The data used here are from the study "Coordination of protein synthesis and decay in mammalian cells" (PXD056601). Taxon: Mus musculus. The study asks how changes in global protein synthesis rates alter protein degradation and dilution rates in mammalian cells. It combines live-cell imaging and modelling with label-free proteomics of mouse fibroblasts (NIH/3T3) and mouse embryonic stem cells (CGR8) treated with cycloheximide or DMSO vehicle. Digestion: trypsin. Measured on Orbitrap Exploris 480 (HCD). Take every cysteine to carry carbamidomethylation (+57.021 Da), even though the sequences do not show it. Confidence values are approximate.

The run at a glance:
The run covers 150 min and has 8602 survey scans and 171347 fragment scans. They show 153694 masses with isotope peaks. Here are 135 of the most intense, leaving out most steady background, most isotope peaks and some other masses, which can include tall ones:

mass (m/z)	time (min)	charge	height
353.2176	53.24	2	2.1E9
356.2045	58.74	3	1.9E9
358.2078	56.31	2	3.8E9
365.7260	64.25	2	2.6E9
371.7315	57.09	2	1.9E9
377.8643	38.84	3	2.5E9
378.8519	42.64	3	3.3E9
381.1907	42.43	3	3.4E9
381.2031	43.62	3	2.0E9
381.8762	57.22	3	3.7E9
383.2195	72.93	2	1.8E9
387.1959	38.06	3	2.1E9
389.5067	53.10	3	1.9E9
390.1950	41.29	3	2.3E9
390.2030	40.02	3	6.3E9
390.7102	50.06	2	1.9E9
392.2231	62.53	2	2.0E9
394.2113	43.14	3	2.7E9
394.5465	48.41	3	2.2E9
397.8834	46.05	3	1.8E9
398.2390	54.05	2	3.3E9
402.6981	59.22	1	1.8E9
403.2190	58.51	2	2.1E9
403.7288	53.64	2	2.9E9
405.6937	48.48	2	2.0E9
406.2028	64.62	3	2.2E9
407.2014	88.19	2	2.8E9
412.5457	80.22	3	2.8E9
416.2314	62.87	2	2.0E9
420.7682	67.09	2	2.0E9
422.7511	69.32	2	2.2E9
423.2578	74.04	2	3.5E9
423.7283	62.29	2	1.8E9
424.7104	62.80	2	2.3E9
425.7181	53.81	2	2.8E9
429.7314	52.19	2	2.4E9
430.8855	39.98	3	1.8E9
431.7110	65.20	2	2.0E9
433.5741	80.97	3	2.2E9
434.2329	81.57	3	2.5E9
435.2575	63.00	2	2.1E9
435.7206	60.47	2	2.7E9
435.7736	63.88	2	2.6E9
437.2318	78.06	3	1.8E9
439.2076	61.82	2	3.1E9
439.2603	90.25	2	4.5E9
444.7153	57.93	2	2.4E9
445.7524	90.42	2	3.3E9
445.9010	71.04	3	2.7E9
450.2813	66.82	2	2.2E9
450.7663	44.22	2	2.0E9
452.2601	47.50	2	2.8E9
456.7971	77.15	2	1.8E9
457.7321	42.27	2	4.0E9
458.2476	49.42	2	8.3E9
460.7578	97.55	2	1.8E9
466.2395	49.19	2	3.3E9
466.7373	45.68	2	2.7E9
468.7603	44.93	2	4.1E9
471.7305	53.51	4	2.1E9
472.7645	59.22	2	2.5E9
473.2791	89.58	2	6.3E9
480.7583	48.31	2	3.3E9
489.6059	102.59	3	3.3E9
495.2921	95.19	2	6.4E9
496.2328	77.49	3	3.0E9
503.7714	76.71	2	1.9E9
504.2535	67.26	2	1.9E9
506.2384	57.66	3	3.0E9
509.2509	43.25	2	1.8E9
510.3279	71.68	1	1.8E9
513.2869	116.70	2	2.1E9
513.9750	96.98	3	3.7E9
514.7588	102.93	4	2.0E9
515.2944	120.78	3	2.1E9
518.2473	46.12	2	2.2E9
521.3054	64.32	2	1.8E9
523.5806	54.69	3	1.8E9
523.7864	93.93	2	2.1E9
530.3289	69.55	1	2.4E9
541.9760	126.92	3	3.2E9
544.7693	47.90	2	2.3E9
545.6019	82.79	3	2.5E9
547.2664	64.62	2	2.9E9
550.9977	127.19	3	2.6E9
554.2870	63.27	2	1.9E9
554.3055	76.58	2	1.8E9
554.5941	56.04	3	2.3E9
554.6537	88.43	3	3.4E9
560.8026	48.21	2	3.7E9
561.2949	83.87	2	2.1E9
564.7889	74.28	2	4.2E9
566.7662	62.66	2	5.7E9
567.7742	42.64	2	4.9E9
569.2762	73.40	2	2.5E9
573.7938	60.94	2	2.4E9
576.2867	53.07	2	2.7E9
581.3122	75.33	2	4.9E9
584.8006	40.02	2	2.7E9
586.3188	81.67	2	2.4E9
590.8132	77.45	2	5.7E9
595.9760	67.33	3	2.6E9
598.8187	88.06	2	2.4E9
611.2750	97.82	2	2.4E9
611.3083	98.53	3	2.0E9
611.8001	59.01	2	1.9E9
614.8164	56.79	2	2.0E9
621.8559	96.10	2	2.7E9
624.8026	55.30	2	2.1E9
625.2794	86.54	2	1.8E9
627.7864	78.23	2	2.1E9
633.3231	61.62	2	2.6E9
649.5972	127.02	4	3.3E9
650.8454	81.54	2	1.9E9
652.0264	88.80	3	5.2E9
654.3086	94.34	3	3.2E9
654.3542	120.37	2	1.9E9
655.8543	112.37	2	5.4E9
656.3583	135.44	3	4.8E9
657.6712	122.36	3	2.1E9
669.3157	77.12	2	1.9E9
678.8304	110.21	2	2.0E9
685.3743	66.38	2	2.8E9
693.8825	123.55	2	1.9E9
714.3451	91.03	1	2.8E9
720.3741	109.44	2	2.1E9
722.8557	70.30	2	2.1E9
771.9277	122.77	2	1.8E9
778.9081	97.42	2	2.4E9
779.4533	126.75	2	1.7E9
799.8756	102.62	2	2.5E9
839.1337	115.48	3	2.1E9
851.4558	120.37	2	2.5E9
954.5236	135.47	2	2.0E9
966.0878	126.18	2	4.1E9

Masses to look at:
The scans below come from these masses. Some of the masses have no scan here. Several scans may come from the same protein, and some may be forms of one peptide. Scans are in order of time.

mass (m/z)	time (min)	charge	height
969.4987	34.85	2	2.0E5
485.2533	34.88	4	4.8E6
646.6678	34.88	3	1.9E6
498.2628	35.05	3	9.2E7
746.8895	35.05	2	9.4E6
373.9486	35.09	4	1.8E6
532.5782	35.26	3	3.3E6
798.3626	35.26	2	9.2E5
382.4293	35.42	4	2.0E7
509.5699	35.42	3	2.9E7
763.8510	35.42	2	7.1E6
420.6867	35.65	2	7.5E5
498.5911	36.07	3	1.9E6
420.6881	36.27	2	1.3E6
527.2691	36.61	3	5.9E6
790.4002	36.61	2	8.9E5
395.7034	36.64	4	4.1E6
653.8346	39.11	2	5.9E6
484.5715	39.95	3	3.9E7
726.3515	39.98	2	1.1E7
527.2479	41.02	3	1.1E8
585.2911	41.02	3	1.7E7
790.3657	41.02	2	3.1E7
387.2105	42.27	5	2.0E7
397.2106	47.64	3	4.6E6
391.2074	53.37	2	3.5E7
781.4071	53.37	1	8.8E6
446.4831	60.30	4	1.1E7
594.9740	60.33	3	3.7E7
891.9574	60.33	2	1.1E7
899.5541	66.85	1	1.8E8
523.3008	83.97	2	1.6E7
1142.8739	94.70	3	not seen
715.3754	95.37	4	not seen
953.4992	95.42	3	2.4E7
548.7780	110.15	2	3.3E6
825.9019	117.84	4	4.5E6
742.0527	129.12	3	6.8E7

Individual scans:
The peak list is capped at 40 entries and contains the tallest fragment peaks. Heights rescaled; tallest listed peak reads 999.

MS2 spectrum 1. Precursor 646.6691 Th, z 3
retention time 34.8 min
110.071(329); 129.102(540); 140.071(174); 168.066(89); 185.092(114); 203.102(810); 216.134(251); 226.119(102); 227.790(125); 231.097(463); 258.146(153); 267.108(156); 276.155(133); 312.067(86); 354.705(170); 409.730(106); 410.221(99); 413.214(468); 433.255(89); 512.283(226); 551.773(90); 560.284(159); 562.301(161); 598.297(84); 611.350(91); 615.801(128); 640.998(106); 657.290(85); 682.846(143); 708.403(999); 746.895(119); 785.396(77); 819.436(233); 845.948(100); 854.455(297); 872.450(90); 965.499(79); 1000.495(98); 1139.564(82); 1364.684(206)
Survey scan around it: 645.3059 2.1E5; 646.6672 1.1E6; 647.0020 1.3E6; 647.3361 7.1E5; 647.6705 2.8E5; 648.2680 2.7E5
Identified fragments: Imm-H at 110.071 | y(1)-18 at 129.102 | a(2) at 203.102 | internal-SK at 216.134 | internal-PQ at 226.119 | b(2) at 231.097 | y(2)-18 at 258.146 | internal-HE at 267.108 | y(2) at 276.155 | y(6)(2+) at 354.705 | y(7)-18(2+) at 409.730 | y(7)-17(2+) at 410.221 | y(3) at 413.214 | internal-PVVH at 433.255 | y(4) at 512.283 | b(10)(2+) at 551.773 | internal-PVVHE at 562.301 | y(5) at 611.350 | b(11)(2+) at 615.801 | prec-17(3+) at 640.998 | y(12)(2+) at 682.846 | y(6) at 708.403 | y(13)(2+) at 746.895 | y(7)-17 at 819.436 | y(15)-17(2+) at 845.948 | y(15)(2+) at 854.455 | y(8) at 965.499 | y(10) at 1139.564 | y(12) at 1364.684
Candidates:
  TESKKPQSSEQPVVHEK 99%
Protein: Calpastatin (Cast, P51125)

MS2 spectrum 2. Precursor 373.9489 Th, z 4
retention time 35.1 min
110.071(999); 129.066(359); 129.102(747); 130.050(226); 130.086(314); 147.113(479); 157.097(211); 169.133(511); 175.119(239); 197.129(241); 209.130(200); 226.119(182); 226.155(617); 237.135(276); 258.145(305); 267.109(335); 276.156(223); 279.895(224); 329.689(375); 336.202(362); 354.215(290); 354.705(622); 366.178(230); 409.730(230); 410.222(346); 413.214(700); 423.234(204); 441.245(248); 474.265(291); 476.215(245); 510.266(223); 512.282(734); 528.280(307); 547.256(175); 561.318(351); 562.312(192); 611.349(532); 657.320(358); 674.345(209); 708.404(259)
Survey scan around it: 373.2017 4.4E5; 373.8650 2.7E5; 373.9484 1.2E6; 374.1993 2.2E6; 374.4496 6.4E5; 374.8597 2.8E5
Against scan 1, this peptide measures about 445.22 Da lighter. Recurring here: that scan's y(2), y(3), y(4), y(5), y(6) and y(6)(2+).
Identified fragments: Imm-H at 110.071 | y(1)-18 at 129.102 | y(1)-17 at 130.086 | y(1) at 147.113 | internal-PV-28 at 169.133 | internal-PV at 197.129 | b(2)-17 at 209.130 | internal-PQ at 226.119 | b(2) at 226.155 | internal-VH at 237.135 | y(2)-18 at 258.145 | internal-HE at 267.109 | y(2) at 276.156 | b(3)-18 at 336.202 | b(3) at 354.215 | y(6)(2+) at 354.705 | internal-VHE at 366.178 | y(7)-18(2+) at 409.730 | y(7)-17(2+) at 410.222 | y(3) at 413.214 | b(4)-18 at 423.234 | b(4) at 441.245 | b(5)-18 at 510.266 | y(4) at 512.282 | b(5) at 528.280 | y(5) at 611.349 | b(6) at 657.320 | y(6) at 708.404
Candidates:
  KPQSSEQPVVHEK 99%
Protein: Calpastatin (Cast, P51125)

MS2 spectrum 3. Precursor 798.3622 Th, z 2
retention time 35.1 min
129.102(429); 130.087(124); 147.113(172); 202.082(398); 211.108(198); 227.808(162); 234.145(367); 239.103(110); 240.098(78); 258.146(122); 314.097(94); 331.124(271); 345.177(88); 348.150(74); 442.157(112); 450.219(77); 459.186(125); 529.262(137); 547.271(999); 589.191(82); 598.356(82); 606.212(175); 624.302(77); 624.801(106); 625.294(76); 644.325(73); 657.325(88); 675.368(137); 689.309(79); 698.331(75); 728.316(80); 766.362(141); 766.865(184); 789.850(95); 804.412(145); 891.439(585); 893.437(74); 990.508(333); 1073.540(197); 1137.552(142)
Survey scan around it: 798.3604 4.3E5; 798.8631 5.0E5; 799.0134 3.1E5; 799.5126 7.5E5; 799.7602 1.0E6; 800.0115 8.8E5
Identified fragments: y(1)-18 at 129.102 | y(1)-17 at 130.087 | y(1) at 147.113 | b(2) at 202.082 | y(2) at 234.145 | internal-EK at 258.146 | b(3)-17 at 314.097 | b(3) at 331.124 | y(3)-18 at 345.177 | b(4)-17 at 442.157 | y(4) at 450.219 | b(4) at 459.186 | y(5)-18 at 529.262 | y(5) at 547.271 | b(5)-17 at 589.191 | b(5) at 606.212 | y(11)-18(2+) at 624.302 | y(11)-17(2+) at 624.801 | y(6) at 675.368 | y(12)-17(2+) at 689.309 | b(7)-64 at 728.316 | prec-64(2+) at 766.362 | prec-64(2+) iso1 at 766.865 | prec-17(2+) at 789.850 | y(7) at 804.412 | y(8) at 891.439 | y(9) at 990.508 | y(10)-64 at 1073.540 | y(10) at 1137.552
Candidates:
  SNEQM[+15.9949]VSEKPSESK 99%
Protein: Calpastatin (Cast, P51125)

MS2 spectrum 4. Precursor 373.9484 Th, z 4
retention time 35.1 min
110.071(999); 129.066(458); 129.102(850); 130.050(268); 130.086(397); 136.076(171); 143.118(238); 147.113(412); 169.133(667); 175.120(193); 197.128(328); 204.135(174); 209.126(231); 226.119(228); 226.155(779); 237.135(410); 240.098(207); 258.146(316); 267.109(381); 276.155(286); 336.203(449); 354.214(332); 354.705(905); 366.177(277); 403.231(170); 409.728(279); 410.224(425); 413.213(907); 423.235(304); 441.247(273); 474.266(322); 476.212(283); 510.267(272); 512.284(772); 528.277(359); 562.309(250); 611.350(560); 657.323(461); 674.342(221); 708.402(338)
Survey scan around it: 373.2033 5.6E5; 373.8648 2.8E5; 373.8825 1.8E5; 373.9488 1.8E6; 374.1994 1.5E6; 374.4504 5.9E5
The same precursor as scan 2 and at about the same time. Shared peaks include that scan's b(6), y(1), y(2), y(3), y(4), y(5), y(6) and y(6)(2+).
Identified fragments: Imm-H at 110.071 | y(1)-18 at 129.102 | y(1)-17 at 130.086 | y(1) at 147.113 | internal-PV-28 at 169.133 | internal-PV at 197.128 | b(2)-17 at 209.126 | internal-PQ at 226.119 | b(2) at 226.155 | internal-VH at 237.135 | y(2)-18 at 258.146 | internal-HE at 267.109 | y(2) at 276.155 | b(3)-18 at 336.203 | b(3) at 354.214 | y(6)(2+) at 354.705 | internal-VHE at 366.177 | y(7)-18(2+) at 409.728 | y(7)-17(2+) at 410.224 | y(3) at 413.213 | b(4)-18 at 423.235 | b(4) at 441.247 | b(5)-18 at 510.267 | y(4) at 512.284 | b(5) at 528.277 | y(5) at 611.350 | b(6) at 657.323 | y(6) at 708.402
Candidates:
  KPQSSEQPVVHEK 99%
Protein: Calpastatin (Cast, P51125)

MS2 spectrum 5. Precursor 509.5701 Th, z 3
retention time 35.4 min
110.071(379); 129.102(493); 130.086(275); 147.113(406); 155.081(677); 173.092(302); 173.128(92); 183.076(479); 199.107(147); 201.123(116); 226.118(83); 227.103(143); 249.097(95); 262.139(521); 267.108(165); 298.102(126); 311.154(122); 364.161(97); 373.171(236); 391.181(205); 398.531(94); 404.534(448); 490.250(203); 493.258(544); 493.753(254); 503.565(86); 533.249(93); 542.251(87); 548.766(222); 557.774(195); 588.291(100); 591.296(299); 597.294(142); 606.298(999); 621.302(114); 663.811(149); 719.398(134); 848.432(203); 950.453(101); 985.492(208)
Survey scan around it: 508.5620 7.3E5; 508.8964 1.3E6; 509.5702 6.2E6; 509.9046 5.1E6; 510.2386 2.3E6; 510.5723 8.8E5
Identified fragments: Imm-H at 110.071 | y(1)-18 at 129.102 | y(1)-17 at 130.086 | y(1) at 147.113 | a(2) at 173.092 | internal-TV-28 at 173.128 | b(2)-18 at 183.076 | internal-PE-28 at 199.107 | internal-TV at 201.123 | internal-PE at 227.103 | internal-EH-18 at 249.097 | y(2) at 262.139 | internal-EH at 267.108 | b(3)-18 at 298.102 | internal-PEH at 364.161 | y(3)-18 at 373.171 | y(3) at 391.181 | y(10)(3+) at 404.534 | y(4) at 490.250 | prec-18(3+) at 503.565 | y(9)-18(2+) at 548.766 | y(9)(2+) at 557.774 | y(5) at 591.296 | y(10)-18(2+) at 597.294 | y(10)(2+) at 606.298 | internal-PEHEK at 621.302 | y(11)(2+) at 663.811 | y(6) at 719.398 | y(7) at 848.432 | y(8) at 985.492
Candidates:
  EADPEHEKTVEDK 99%
Protein: Calpastatin (Cast, P51125)

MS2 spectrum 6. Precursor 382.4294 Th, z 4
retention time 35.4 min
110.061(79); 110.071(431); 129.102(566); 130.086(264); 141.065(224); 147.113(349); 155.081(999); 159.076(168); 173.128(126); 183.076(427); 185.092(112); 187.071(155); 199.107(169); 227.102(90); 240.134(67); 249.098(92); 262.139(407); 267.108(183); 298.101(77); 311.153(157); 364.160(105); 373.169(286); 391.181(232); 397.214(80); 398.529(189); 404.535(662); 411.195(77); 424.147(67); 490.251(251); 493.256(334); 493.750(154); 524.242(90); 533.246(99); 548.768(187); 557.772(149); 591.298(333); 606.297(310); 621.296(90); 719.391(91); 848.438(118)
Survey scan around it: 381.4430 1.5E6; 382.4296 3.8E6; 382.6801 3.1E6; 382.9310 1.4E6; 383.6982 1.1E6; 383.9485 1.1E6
The same neutral mass as scan 5, in a different charge state and at about the same time. Recurring here: that scan's y(3), y(4), y(5), y(6), y(7), y(9)(2+), y(10)(2+) and y(10)(3+).
Identified fragments: Imm-H at 110.071 | y(1)-18 at 129.102 | y(1)-17 at 130.086 | y(1) at 147.113 | internal-AD-28 at 159.076 | b(2)-18 at 183.076 | internal-AD at 187.071 | internal-PE-28 at 199.107 | internal-PE at 227.102 | internal-EH-18 at 249.098 | y(2) at 262.139 | internal-EH at 267.108 | b(3)-18 at 298.101 | internal-PEH at 364.160 | y(3)-18 at 373.169 | y(3) at 391.181 | y(10)(3+) at 404.535 | y(4) at 490.251 | y(8)(2+) at 493.256 | internal-EHEK at 524.242 | y(9)-18(2+) at 548.768 | y(9)(2+) at 557.772 | y(5) at 591.298 | y(10)(2+) at 606.297 | internal-PEHEK at 621.296 | y(6) at 719.391 | y(7) at 848.438
Candidates:
  EADPEHEKTVEDK 99%
Protein: Calpastatin (Cast, P51125)

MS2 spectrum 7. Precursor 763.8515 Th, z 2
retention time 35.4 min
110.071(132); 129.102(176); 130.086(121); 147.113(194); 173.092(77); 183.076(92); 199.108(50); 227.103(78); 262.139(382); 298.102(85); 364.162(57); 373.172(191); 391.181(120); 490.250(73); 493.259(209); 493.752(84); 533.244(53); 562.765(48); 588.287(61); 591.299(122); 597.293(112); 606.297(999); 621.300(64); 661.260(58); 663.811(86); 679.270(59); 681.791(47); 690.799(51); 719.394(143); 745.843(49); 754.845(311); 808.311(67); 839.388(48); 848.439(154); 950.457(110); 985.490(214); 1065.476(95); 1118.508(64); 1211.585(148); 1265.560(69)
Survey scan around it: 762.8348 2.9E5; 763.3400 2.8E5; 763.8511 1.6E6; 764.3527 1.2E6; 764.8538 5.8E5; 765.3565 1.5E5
The same neutral mass as scan 5, in a different charge state and at about the same time. Shared peaks include scan 5's y(3), y(4), y(5), y(6), y(7), y(8), y(10)(2+) and y(11)(2+).
Identified fragments: Imm-H at 110.071 | y(1)-18 at 129.102 | y(1)-17 at 130.086 | y(1) at 147.113 | a(2) at 173.092 | b(2)-18 at 183.076 | internal-PE-28 at 199.108 | internal-PE at 227.103 | y(2) at 262.139 | b(3)-18 at 298.102 | internal-PEH at 364.162 | y(3)-18 at 373.172 | y(3) at 391.181 | y(4) at 490.250 | y(5) at 591.299 | y(10)-18(2+) at 597.293 | y(10)(2+) at 606.297 | internal-PEHEK at 621.300 | b(6)-18 at 661.260 | y(11)(2+) at 663.811 | b(6) at 679.270 | b(12)-18(2+) at 681.791 | b(12)(2+) at 690.799 | y(6) at 719.394 | prec-18(2+) at 754.845 | b(7) at 808.311 | y(7) at 848.439 | y(8) at 985.490 | b(10)-18 at 1118.508 | y(10) at 1211.585 | b(11) at 1265.560
Candidates:
  EADPEHEKTVEDK 99%
Protein: Calpastatin (Cast, P51125)

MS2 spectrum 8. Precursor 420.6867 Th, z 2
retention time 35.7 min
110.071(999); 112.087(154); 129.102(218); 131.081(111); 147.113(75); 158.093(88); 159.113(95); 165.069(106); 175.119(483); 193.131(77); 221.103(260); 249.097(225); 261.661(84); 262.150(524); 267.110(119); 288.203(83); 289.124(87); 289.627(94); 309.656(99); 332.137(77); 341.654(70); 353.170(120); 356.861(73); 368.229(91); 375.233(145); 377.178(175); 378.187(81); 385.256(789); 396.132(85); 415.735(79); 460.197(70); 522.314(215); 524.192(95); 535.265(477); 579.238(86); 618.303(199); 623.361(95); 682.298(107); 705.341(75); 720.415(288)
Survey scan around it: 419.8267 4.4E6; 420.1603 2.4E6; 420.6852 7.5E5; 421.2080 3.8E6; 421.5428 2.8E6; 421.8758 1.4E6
Identified fragments: Imm-R-17 at 112.087 | a(2) at 131.081 | y(1)-17 at 158.093 | y(1) at 175.119 | y(2) at 288.203 | y(5)-64(2+) at 309.656 | y(5)(2+) at 341.654 | y(3) at 375.233 | y(4) at 535.265 | y(5)-64 at 618.303 | y(5) at 682.298
Candidates:
  ASM[+15.9949]CSIR 99%
Protein: Calpastatin (Cast, P51125)

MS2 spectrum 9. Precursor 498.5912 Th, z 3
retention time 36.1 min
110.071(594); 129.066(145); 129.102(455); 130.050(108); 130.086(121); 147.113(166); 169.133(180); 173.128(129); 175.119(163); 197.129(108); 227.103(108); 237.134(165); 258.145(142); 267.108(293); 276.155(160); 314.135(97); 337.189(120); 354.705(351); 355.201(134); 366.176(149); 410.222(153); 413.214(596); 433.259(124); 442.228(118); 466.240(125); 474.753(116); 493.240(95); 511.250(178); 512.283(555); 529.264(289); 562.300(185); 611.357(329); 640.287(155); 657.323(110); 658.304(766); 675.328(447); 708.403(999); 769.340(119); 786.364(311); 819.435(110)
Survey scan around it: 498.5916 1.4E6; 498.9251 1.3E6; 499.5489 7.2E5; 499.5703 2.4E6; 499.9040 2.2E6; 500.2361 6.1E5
Relative to scan 2, the neutral mass is about 0.99 Da heavier. The peaks in common include scan 2's y(1), y(2), y(3), y(4), y(5), y(6) and y(6)(2+). Moved by the same mass: scan 2's b(3) to 355.201, b(4) to 442.228, b(5) to 529.264, b(6) to 658.304.
Identified fragments: Imm-H at 110.071 | y(1)-18 at 129.102 | y(1)-17 at 130.086 | y(1) at 147.113 | internal-PV-28 at 169.133 | internal-PV at 197.129 | internal-PQ[+0.9840] at 227.103 | internal-VH at 237.134 | y(2)-18 at 258.145 | internal-HE at 267.108 | y(2) at 276.155 | internal-PQ[+0.9840]S at 314.135 | b(3)-18 at 337.189 | y(6)(2+) at 354.705 | b(3) at 355.201 | internal-VHE at 366.176 | y(7)-17(2+) at 410.222 | y(3) at 413.214 | internal-PVVH at 433.259 | b(4) at 442.228 | b(5)-18 at 511.250 | y(4) at 512.283 | b(5) at 529.264 | internal-PVVHE at 562.300 | y(5) at 611.357 | b(6)-18 at 640.287 | b(6) at 658.304 | y(6) at 708.403 | b(7)-17 at 769.340 | b(7) at 786.364 | y(7)-17 at 819.435
Candidates:
  KPQ[+0.9840]SSEQPVVHEK 95%
Protein: Calpastatin (Cast, P51125)

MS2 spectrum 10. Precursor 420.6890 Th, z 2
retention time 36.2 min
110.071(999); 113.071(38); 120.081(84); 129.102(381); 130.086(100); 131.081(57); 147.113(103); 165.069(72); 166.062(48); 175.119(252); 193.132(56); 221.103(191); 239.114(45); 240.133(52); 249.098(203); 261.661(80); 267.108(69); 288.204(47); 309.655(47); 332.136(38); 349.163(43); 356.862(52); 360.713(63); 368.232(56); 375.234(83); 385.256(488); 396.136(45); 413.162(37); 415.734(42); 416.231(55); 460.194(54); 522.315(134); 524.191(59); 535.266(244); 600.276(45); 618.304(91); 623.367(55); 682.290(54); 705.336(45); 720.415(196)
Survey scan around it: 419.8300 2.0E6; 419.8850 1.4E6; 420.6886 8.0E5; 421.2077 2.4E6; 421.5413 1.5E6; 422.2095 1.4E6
The same precursor as scan 8. Shared peaks include scan 8's y(1), y(2), y(3) and y(4).
Identified fragments: a(2) at 131.081 | y(1) at 175.119 | y(2) at 288.204 | y(3) at 375.234 | y(4) at 535.266 | y(5)-64 at 618.304 | y(6)-64 at 705.336
Candidates:
  ASM[+15.9949]CSIR 99%
Protein: Calpastatin (Cast, P51125)

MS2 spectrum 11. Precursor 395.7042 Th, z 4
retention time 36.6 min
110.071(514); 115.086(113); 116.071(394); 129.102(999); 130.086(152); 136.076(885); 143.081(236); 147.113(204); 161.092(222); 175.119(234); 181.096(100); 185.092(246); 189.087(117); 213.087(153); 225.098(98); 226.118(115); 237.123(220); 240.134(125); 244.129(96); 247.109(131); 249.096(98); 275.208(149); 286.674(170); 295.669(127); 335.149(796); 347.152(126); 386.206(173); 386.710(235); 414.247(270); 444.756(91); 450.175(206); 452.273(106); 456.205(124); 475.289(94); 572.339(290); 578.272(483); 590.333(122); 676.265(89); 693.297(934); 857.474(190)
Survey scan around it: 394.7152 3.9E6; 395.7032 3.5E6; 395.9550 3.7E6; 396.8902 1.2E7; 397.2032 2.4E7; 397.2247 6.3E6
Identified fragments: y(1)-18 at 129.102 | y(1)-17 at 130.086 | Imm-Y at 136.076 | y(1) at 147.113 | a(2) at 161.092 | b(2) at 189.087 | y(2) at 275.208 | y(5)(2+) at 286.674 | y(4) at 475.289 | y(5) at 572.339 | y(8) at 857.474
Candidates:
  STYQDKPSTPAEKK 90%
Protein: Calpastatin (Cast, P51125)

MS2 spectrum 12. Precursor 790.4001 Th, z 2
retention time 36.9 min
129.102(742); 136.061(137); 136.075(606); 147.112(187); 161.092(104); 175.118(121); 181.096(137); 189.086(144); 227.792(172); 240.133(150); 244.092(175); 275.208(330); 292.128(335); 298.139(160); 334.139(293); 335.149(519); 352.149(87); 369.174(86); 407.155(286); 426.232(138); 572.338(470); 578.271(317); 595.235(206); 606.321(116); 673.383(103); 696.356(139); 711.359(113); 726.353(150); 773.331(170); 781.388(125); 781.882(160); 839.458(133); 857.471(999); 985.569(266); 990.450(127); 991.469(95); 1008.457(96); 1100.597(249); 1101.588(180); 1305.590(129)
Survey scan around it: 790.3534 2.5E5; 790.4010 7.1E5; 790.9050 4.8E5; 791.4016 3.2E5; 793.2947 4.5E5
Same neutral mass as scan 11, in a different charge state and at about the same time. Shared peaks include scan 11's b(2), y(1), y(2), y(5) and y(8).
Identified fragments: y(1)-18 at 129.102 | Imm-Y at 136.075 | y(1) at 147.112 | a(2) at 161.092 | b(2) at 189.086 | internal-QD at 244.092 | y(2) at 275.208 | internal-YQ at 292.128 | internal-PAE at 298.139 | b(3)-18 at 334.139 | b(3) at 352.149 | internal-YQD at 407.155 | internal-PAEK at 426.232 | y(5) at 572.338 | b(5) at 595.235 | y(11)-17(2+) at 606.321 | y(6) at 673.383 | y(12)(2+) at 696.356 | prec-18(2+) at 781.388 | prec-17(2+) at 781.882 | y(8)-18 at 839.458 | y(8) at 857.471 | y(9) at 985.569 | b(9)-18 at 990.450 | b(9) at 1008.457 | y(10) at 1100.597 | b(12) at 1305.590
Candidates:
  STYQDKPSTPAEKK 99%
Protein: Calpastatin (Cast, P51125)

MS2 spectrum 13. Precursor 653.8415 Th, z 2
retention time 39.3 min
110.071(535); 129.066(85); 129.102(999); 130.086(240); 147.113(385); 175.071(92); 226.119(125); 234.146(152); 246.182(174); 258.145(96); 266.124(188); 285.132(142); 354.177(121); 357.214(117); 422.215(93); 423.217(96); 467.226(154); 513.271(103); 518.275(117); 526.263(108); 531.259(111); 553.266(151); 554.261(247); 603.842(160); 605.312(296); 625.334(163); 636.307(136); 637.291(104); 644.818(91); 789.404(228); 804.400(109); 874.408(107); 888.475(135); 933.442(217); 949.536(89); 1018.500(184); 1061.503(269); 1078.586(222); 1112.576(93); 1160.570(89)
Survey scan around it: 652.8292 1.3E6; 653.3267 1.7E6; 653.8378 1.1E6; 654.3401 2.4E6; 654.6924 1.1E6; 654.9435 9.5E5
Identified fragments: Imm-H at 110.071 | y(1)-18 at 129.102 | y(1)-17 at 130.086 | y(1) at 147.113 | y(2) at 246.182 | y(3)-17 at 357.214 | b(9)(2+) at 467.226 | y(9)(2+) at 513.271 | b(5) at 518.275 | b(10)(2+) at 531.259 | b(6) at 605.312 | internal-PSHVSQ at 636.307 | y(7) at 789.404 | b(8) at 804.400 | y(8) at 888.475 | b(9) at 933.442 | b(10) at 1061.503 | y(10) at 1112.576 | b(11) at 1160.570
Candidates:
  PPSHVSQAEQVK 99%
Protein: Calpastatin (Cast, P51125)

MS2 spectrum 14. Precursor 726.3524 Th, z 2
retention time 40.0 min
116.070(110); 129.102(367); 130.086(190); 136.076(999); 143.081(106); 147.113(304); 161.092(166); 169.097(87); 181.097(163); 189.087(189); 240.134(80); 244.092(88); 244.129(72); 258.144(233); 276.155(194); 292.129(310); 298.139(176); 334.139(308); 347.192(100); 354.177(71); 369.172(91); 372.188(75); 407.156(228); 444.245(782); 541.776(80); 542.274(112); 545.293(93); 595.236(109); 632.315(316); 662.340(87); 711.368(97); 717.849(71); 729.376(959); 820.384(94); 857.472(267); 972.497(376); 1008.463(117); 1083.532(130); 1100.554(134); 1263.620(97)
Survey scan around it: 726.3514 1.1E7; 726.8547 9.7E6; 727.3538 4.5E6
Against scan 12, this peptide measures about 128.10 Da lighter. Shared peaks include that scan's b(2), b(5), b(9) and y(1). Moved by the same mass: scan 12's y(5) to 444.245 (y(4) here), y(6) to 545.293 (y(5) here), y(8) to 729.376 (y(7) here), y(9) to 857.472 (y(8) here), y(10) to 972.497 (y(9) here).
Identified fragments: y(1)-18 at 129.102 | y(1)-17 at 130.086 | Imm-Y at 136.076 | y(1) at 147.113 | a(2) at 161.092 | internal-PA at 169.097 | b(2) at 189.087 | internal-QD at 244.092 | internal-DK at 244.129 | y(2)-18 at 258.144 | y(2) at 276.155 | internal-YQ at 292.129 | internal-PAE at 298.139 | b(3)-18 at 334.139 | y(3) at 347.192 | internal-QDK at 372.188 | internal-YQD at 407.156 | y(4) at 444.245 | y(10)-18(2+) at 541.776 | y(10)-17(2+) at 542.274 | y(5) at 545.293 | b(5) at 595.236 | y(7)-18 at 711.368 | y(7) at 729.376 | b(7) at 820.384 | y(8) at 857.472 | y(9) at 972.497 | b(9) at 1008.463 | y(10)-17 at 1083.532 | y(10) at 1100.554 | y(11) at 1263.620
Candidates:
  STYQDKPSTPAEK 99%
Protein: Calpastatin (Cast, P51125)

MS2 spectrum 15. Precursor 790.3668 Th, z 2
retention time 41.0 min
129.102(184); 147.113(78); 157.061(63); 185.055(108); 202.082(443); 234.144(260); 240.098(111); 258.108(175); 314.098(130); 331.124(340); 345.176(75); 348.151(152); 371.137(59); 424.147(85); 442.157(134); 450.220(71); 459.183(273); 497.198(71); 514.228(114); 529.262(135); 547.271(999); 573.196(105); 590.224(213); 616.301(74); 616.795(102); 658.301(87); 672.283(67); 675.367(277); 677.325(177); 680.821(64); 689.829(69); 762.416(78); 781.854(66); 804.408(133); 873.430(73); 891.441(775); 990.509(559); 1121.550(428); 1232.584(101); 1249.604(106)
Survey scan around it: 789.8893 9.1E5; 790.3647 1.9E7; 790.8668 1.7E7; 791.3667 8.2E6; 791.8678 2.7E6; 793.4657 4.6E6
Against scan 3, this peptide measures about 15.99 Da lighter. The peaks in common include that scan's y(1), y(2), y(4), y(5), y(6), y(7), y(8) and y(9). Moved by the same mass: that scan's b(5) to 590.224, y(10) to 1121.550.
Identified fragments: y(1)-18 at 129.102 | y(1) at 147.113 | b(2)-17 at 185.055 | b(2) at 202.082 | y(2) at 234.144 | internal-EQ-18 at 240.098 | internal-EQ at 258.108 | b(3)-17 at 314.098 | b(3) at 331.124 | y(3)-18 at 345.176 | b(4)-17 at 442.157 | y(4) at 450.220 | b(4) at 459.183 | y(5)-18 at 529.262 | y(5) at 547.271 | b(5)-17 at 573.196 | b(5) at 590.224 | y(11)-18(2+) at 616.301 | y(11)-17(2+) at 616.795 | y(6) at 675.367 | y(12)-18(2+) at 680.821 | y(12)(2+) at 689.829 | prec-17(2+) at 781.854 | y(7) at 804.408 | y(8)-18 at 873.430 | y(8) at 891.441 | y(9) at 990.509 | y(10) at 1121.550 | y(11)-17 at 1232.584 | y(11) at 1249.604
Candidates:
  SNEQMVSEKPSESK 99%
Protein: Calpastatin (Cast, P51125)

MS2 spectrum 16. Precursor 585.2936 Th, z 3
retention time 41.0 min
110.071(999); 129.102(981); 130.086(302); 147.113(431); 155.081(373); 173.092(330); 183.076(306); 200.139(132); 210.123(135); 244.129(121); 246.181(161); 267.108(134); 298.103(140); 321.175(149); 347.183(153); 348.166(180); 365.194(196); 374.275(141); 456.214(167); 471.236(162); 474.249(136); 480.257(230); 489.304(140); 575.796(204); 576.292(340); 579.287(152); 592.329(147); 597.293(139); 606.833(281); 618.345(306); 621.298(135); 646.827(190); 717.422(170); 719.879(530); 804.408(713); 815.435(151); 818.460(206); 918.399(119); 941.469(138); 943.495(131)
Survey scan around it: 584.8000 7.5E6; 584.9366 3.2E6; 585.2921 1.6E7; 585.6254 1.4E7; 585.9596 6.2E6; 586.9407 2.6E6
Relative to scan 6, the neutral mass is about 227.17 Da heavier. Shared peaks include scan 6's y(1). Shifted by that mass, divided by the ion's charge: scan 6's y(2) to 489.304 (y(4) here), y(3) to 618.345 (y(5) here), y(5) to 818.460 (y(7) here), y(8)(2+) to 606.833 (y(10)(2+) here), y(10)(2+) to 719.879 (y(12)(2+) here).
Identified fragments: Imm-H at 110.071 | y(1)-18 at 129.102 | y(1)-17 at 130.086 | y(1) at 147.113 | a(2) at 173.092 | b(2)-18 at 183.076 | internal-DK at 244.129 | y(2) at 246.181 | internal-EH at 267.108 | b(3)-18 at 298.103 | y(3) at 374.275 | y(12)(3+) at 480.257 | y(4) at 489.304 | prec-18(3+) at 579.287 | y(10)(2+) at 606.833 | y(5) at 618.345 | internal-PEHEK at 621.298 | y(12)(2+) at 719.879 | y(7) at 818.460 | b(8)-18 at 918.399
Candidates:
  EADPEHEKTVEDKVK 99%
Protein: Calpastatin (Cast, P51125)
Likely interfering peptide: QVHPDTGISSK (2+), giving y(3) at 321.175 | b(3) at 365.194 | y(6) at 592.329 | y(8) at 804.408 | y(9) at 941.469

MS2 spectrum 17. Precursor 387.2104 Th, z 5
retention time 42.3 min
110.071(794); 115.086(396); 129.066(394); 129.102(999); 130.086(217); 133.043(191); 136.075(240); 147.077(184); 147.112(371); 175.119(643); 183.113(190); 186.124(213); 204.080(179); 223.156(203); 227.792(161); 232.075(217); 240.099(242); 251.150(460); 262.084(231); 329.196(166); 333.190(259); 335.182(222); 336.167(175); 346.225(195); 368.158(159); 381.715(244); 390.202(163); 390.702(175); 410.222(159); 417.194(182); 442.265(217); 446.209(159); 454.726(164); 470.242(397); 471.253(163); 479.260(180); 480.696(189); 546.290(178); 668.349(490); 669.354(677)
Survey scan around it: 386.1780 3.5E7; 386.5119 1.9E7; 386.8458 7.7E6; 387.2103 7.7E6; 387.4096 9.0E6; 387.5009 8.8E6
Identified fragments: Imm-H at 110.071 | y(1)-18 at 129.102 | y(1)-17 at 130.086 | y(1) at 147.112 | a(2) at 223.156 | b(2) at 251.150 | b(3)-18 at 346.225 | y(4) at 442.265 | b(4) at 479.260
Candidates:
  HLLDNDGKDKPEKPPTK 90%
Protein: Calpastatin (Cast, P51125)

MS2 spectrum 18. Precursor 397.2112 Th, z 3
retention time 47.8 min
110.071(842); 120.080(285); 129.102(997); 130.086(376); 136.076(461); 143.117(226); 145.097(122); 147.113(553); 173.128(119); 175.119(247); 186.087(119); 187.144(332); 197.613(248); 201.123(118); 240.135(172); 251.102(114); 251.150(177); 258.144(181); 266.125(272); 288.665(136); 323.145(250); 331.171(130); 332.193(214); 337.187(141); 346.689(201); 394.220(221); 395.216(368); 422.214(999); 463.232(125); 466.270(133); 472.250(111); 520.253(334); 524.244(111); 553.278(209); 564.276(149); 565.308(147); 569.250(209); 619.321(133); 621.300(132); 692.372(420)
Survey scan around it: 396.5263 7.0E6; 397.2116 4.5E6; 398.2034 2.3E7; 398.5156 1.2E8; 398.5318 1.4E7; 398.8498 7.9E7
Identified fragments: y(1)-18 at 129.102 | y(1)-17 at 130.086 | Imm-Y at 136.076 | y(1) at 147.113 | y(5)(2+) at 346.689 | y(6)(2+) at 395.216 | y(5) at 692.372
Candidates:
  EGTIPPEYRK 90%
Protein: Calpastatin (Cast, P51125)

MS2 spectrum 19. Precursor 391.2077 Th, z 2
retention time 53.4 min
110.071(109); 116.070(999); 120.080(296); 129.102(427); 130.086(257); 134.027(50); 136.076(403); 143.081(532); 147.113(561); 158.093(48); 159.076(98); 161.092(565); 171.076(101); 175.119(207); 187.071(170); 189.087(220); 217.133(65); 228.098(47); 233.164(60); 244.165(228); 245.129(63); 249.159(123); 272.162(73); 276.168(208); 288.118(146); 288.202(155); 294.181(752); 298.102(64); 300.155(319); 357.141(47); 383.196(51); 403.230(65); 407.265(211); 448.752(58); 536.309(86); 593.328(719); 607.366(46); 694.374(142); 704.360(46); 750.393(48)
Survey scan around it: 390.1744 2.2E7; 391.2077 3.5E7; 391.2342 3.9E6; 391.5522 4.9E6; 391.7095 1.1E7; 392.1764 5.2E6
Identified fragments: Imm-F at 120.080 | y(1)-18 at 129.102 | y(1)-17 at 130.086 | y(1) at 147.113 | internal-TG at 159.076 | a(2) at 161.092 | b(2)-18 at 171.076 | internal-GE at 187.071 | b(2) at 189.087 | b(3)-18 at 228.098 | y(2)-18 at 276.168 | internal-TGE at 288.118 | y(2) at 294.181 | internal-GEI at 300.155 | b(4)-18 at 357.141 | y(3) at 407.265 | y(4) at 536.309 | y(5) at 593.328 | y(6) at 694.374
Candidates:
  STGEIFK 99%
Protein: Calpastatin (Cast, P51125)

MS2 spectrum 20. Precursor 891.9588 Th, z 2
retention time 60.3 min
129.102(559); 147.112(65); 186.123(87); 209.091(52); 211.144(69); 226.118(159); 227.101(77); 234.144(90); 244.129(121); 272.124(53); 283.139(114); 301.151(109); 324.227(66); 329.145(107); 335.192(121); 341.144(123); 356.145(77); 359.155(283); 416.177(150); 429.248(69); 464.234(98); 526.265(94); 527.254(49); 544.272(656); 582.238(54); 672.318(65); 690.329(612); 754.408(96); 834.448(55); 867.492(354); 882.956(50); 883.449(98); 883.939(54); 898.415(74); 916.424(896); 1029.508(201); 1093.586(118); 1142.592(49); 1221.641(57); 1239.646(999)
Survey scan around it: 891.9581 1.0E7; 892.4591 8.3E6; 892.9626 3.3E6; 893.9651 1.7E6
Identified fragments: y(1)-18 at 129.102 | y(1) at 147.112 | internal-GK at 186.123 | internal-PL at 211.144 | b(2)-18 at 226.118 | b(2)-17 at 227.101 | y(2) at 234.144 | b(2) at 244.129 | internal-KDG at 301.151 | internal-PLL at 324.227 | y(3) at 335.192 | b(3)-18 at 341.144 | internal-EPE at 356.145 | b(3) at 359.155 | b(4) at 416.177 | internal-KDGK at 429.248 | y(4) at 464.234 | b(5)-18 at 526.265 | b(5) at 544.272 | internal-PEPEE at 582.238 | y(6)-18 at 672.318 | y(6) at 690.329 | b(7) at 754.408 | y(15)(2+) at 834.448 | b(8) at 867.492 | prec-18(2+) at 882.956 | prec-17(2+) at 883.449 | y(8)-18 at 898.415 | y(8) at 916.424 | y(9) at 1029.508 | b(10) at 1093.586 | y(10) at 1142.592 | y(11)-18 at 1221.641 | y(11) at 1239.646
Candidates:
  DKDGKPLLPEPEETSK 99%
Protein: Calpastatin (Cast, P51125)

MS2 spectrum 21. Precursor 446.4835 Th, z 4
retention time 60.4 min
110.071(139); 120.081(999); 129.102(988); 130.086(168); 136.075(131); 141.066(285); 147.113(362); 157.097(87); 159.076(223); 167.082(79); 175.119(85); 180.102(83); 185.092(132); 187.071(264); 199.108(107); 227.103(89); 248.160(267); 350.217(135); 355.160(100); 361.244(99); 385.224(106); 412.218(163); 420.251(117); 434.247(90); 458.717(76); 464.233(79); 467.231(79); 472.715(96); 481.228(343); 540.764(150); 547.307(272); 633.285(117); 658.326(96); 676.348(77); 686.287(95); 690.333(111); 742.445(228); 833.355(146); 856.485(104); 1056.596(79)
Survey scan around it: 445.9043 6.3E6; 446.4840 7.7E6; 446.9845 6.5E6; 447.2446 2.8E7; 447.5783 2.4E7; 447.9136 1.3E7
Same neutral mass as scan 20, in a different charge state and at about the same time. Shared peaks include scan 20's y(1), y(4) and y(6).
Identified fragments: y(1)-18 at 129.102 | y(1)-17 at 130.086 | y(1) at 147.113 | b(2)-17 at 227.103 | b(8)(2+) at 434.247 | y(8)(2+) at 458.717 | y(4) at 464.233 | b(10)(2+) at 547.307 | y(6) at 690.333
Candidates:
  DKDGKPLLPEPEETSK 90%
Protein: Calpastatin (Cast, P51125)

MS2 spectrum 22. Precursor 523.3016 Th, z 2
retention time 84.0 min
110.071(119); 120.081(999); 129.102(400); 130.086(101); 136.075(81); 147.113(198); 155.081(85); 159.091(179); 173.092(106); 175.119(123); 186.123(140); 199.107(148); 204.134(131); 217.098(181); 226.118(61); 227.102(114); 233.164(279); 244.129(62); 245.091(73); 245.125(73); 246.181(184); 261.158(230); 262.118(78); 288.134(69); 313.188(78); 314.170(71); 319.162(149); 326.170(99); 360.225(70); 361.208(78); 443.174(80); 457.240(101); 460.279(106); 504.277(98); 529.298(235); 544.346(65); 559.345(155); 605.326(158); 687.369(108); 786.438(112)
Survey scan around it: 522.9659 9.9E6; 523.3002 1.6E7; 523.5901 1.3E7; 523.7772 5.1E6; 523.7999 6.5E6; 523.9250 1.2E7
Identified fragments: -
Candidates: no confident match

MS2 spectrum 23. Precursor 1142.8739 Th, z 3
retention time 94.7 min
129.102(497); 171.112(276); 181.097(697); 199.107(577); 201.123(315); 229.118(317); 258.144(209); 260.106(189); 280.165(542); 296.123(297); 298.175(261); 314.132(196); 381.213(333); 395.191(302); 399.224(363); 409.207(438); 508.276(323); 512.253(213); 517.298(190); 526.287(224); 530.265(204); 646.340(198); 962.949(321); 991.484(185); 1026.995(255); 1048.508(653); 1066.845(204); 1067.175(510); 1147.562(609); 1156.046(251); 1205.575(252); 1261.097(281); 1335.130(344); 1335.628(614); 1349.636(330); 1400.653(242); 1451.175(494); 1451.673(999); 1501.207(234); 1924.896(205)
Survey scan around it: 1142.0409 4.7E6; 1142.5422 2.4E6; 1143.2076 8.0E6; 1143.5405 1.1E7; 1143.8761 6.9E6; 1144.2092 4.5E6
Identified fragments: y(1)-18 at 129.102 | internal-PT-28 at 171.112 | internal-PT-18 at 181.097 | internal-PT at 199.107 | a(2) at 201.123 | b(2) at 229.118 | y(2)-18 at 258.144 | internal-MQ at 260.106 | internal-DPT-18 at 296.123 | a(3) at 298.175 | internal-DPT at 314.132 | internal-PTVT at 399.224 | b(4)-18 at 409.207 | b(5)-18 at 508.276 | y(4) at 517.298 | b(5) at 526.287 | internal-PTVTM at 530.265 | y(5) at 646.340 | y(17)(2+) at 962.949 | y(8) at 991.484 | y(18)(2+) at 1026.995 | y(9) at 1048.508 | y(10) at 1147.562 | y(20)(2+) at 1156.046 | y(21)(2+) at 1205.575 | y(22)-17(2+) at 1261.097 | y(23)(2+) at 1335.130 | y(23)(2+) iso1 at 1335.628 | y(12) at 1349.636 | y(24)(2+) at 1400.653 | y(25)(2+) at 1451.175 | y(25)(2+) iso1 at 1451.673 | y(17) at 1924.896
Candidates:
  IDPTVTMMQVEEKPDVTYSDVGGCKEQIEK 90%
Protein: 26S proteasome regulatory subunit 7 (Psmc2, P46471)

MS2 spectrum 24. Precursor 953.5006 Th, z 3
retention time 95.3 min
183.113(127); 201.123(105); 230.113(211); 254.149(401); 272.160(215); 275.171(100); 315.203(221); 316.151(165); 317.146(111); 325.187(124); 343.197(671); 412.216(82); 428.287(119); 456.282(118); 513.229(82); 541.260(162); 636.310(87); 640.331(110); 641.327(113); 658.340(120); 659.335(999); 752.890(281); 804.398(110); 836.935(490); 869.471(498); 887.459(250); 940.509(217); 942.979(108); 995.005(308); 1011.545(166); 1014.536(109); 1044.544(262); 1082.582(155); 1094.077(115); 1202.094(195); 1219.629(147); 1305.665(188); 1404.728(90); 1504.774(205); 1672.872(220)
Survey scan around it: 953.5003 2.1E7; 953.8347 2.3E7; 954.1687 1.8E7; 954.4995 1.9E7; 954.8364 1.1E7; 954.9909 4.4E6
Identified fragments: b(2)-18 at 183.113 | b(2) at 201.123 | internal-QT at 230.113 | b(3)-18 at 254.149 | b(3) at 272.160 | y(2) at 275.171 | a(4) at 315.203 | internal-SEV at 316.151 | internal-SQT at 317.146 | b(4)-18 at 325.187 | b(4) at 343.197 | a(5) at 428.287 | b(5) at 456.282 | internal-PGTEQ at 513.229 | y(6)-18 at 641.327 | y(6) at 659.335 | y(15)(2+) at 752.890 | y(17)(2+) at 836.935 | y(8) at 869.471 | y(18)(2+) at 887.459 | y(9) at 940.509 | y(19)-17(2+) at 942.979 | y(20)(2+) at 995.005 | y(10) at 1011.545 | y(21)(2+) at 1044.544 | y(11) at 1082.582 | y(22)(2+) at 1094.077 | y(15) at 1504.774 | y(17) at 1672.872
Candidates:
  LSAAISEVVSQTPAPSTHAAAPLPGTEQK 99%
Protein: Calpastatin (Cast, P51125)

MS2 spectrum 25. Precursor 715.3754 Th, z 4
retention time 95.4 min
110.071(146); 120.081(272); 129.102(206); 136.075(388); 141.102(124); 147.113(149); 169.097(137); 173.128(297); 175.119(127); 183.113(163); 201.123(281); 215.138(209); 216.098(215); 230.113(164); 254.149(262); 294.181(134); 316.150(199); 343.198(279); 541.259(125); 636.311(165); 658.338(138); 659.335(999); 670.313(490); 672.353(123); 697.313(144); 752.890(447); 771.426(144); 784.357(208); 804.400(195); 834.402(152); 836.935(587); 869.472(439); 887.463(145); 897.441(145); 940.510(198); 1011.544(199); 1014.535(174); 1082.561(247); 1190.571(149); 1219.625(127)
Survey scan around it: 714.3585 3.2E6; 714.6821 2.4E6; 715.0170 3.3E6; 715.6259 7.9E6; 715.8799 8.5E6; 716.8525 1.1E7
Same neutral mass as scan 24, at another charge and at about the same time. The peaks in common include that scan's b(4), y(6), y(8), y(9), y(10), y(15)(2+), y(17)(2+) and y(18)(2+).
Identified fragments: Imm-H at 110.071 | y(1)-18 at 129.102 | internal-PA-28 at 141.102 | y(1) at 147.113 | internal-PA at 169.097 | a(2) at 173.128 | b(2)-18 at 183.113 | b(2) at 201.123 | internal-SQ at 216.098 | internal-QT at 230.113 | b(3)-18 at 254.149 | internal-SEV at 316.150 | b(4) at 343.198 | y(6) at 659.335 | b(7) at 672.353 | y(15)(2+) at 752.890 | b(8) at 771.426 | y(17)(2+) at 836.935 | y(8) at 869.472 | y(18)(2+) at 887.463 | y(9) at 940.510 | y(10) at 1011.544
Candidates:
  LSAAISEVVSQTPAPSTHAAAPLPGTEQK 90%
Protein: Calpastatin (Cast, P51125)

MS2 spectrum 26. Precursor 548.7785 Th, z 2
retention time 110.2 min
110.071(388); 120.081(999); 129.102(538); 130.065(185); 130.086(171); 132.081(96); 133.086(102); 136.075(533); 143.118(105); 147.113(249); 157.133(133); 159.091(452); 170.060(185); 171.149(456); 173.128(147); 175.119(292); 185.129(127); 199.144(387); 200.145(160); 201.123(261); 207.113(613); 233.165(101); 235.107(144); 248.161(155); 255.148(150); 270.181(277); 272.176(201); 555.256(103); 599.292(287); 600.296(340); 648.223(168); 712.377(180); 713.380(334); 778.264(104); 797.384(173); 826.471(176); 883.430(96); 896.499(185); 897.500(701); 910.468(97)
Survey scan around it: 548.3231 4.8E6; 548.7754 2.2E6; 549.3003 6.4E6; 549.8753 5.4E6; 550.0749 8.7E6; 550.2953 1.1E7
Identified fragments: Imm-F at 120.081 | y(1)-18 at 129.102 | y(1)-17 at 130.086 | y(1) at 147.113 | Imm-W at 159.091 | y(2) at 248.161 | a(2) at 272.176 | y(4) at 555.256 | y(6) at 797.384 | y(7) at 910.468
Candidates:
  WLLECFTK 99%
Protein: DNA topoisomerase 2-binding protein 1 (Topbp1, Q6ZQF0)
Likely interfering peptide: VVALLGFGYR (2+), giving y(1) at 175.119 | b(2) at 199.144 | b(3) at 270.181 | y(5) at 599.292 | y(6) at 712.377 | y(8) at 896.499

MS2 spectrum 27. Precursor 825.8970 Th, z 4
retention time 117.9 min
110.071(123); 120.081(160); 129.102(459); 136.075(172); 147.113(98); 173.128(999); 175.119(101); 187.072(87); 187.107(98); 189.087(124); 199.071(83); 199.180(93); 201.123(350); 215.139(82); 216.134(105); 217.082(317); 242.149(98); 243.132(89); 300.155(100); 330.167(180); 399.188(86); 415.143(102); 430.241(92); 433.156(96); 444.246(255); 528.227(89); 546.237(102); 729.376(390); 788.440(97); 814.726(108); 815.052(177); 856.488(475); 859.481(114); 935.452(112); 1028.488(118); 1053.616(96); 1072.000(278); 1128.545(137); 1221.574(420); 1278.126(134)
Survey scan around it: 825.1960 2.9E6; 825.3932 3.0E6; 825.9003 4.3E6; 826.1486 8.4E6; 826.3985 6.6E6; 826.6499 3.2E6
Against scan 14, this peptide measures about 1848.87 Da heavier. The peaks in common include that scan's y(1), y(4) and y(7).
Identified fragments: Imm-F at 120.081 | y(1)-18 at 129.102 | Imm-Y at 136.075 | y(1) at 147.113 | a(2) at 173.128 | internal-GE at 187.072 | internal-ST at 189.087 | internal-SE-18 at 199.071 | b(2) at 201.123 | internal-EL-28 at 215.139 | internal-SE at 217.082 | internal-EL at 243.132 | internal-IGE at 300.155 | y(3)-17 at 330.167 | b(4)-18 at 399.188 | internal-SESE at 433.156 | y(4) at 444.246 | y(7) at 729.376 | y(22)(3+) at 814.726 | y(16)(2+) at 935.452 | y(18)(2+) at 1028.488 | y(19)(2+) at 1072.000 | y(20)(2+) at 1128.545 | y(22)(2+) at 1221.574 | y(23)(2+) at 1278.126
Candidates:
  SLSESELIGELSADFDRSTYQDKPSTPAEK 90%
Protein: Calpastatin (Cast, P51125)

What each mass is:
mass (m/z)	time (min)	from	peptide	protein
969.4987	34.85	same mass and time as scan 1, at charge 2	TESKKPQSSEQPVVHEK	Cast
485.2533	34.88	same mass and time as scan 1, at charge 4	TESKKPQSSEQPVVHEK	Cast
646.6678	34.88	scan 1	TESKKPQSSEQPVVHEK	Cast
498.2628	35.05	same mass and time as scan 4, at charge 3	KPQSSEQPVVHEK	Cast
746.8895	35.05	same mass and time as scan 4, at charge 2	KPQSSEQPVVHEK	Cast
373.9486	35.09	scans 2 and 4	KPQSSEQPVVHEK	Cast
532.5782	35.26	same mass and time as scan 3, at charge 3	SNEQM[+15.9949]VSEKPSESK	Cast
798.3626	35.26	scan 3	SNEQM[+15.9949]VSEKPSESK	Cast
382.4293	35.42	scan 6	EADPEHEKTVEDK	Cast
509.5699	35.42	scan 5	EADPEHEKTVEDK	Cast
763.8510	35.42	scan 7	EADPEHEKTVEDK	Cast
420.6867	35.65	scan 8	ASM[+15.9949]CSIR	Cast
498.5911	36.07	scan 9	KPQ[+0.9840]SSEQPVVHEK	Cast
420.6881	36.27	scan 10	ASM[+15.9949]CSIR	Cast
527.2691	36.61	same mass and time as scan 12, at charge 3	STYQDKPSTPAEKK	Cast
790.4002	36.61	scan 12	STYQDKPSTPAEKK	Cast
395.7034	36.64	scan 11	STYQDKPSTPAEKK	Cast
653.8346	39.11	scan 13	PPSHVSQAEQVK	Cast
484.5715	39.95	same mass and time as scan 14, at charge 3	STYQDKPSTPAEK	Cast
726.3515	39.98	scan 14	STYQDKPSTPAEK	Cast
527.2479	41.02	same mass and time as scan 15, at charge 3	SNEQMVSEKPSESK	Cast
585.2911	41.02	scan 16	EADPEHEKTVEDKVK	Cast
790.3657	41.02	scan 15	SNEQMVSEKPSESK	Cast
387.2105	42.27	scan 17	HLLDNDGKDKPEKPPTK	Cast
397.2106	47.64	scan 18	EGTIPPEYRK	Cast
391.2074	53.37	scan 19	STGEIFK	Cast
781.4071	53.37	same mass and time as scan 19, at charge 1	STGEIFK	Cast
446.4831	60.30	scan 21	DKDGKPLLPEPEETSK	Cast
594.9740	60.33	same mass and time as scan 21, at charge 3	DKDGKPLLPEPEETSK	Cast
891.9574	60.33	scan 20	DKDGKPLLPEPEETSK	Cast
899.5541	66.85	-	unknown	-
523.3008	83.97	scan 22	unknown	-
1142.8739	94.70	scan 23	IDPTVTMMQVEEKPDVTYSDVGGCKEQIEK	Psmc2
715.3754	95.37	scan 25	LSAAISEVVSQTPAPSTHAAAPLPGTEQK	Cast
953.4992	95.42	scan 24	LSAAISEVVSQTPAPSTHAAAPLPGTEQK	Cast
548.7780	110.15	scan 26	WLLECFTK	Topbp1
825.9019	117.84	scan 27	SLSESELIGELSADFDRSTYQDKPSTPAEK	Cast
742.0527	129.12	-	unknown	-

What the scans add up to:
- Scans 1, 2, 3, 4, 5, 6, 7, 8, 9, 10, 11, 12, 13, 14, 15, 16, 17, 18, 19, 20, 21, 24, 25 and 27: 15 peptides of Calpastatin (Cast, P51125). These scans cover residues 113-129, 165-178, 279-288, 335-341, 385-396, 426-472, 488-494, 523-537, 613-641 and 698-714 of its 788 residues.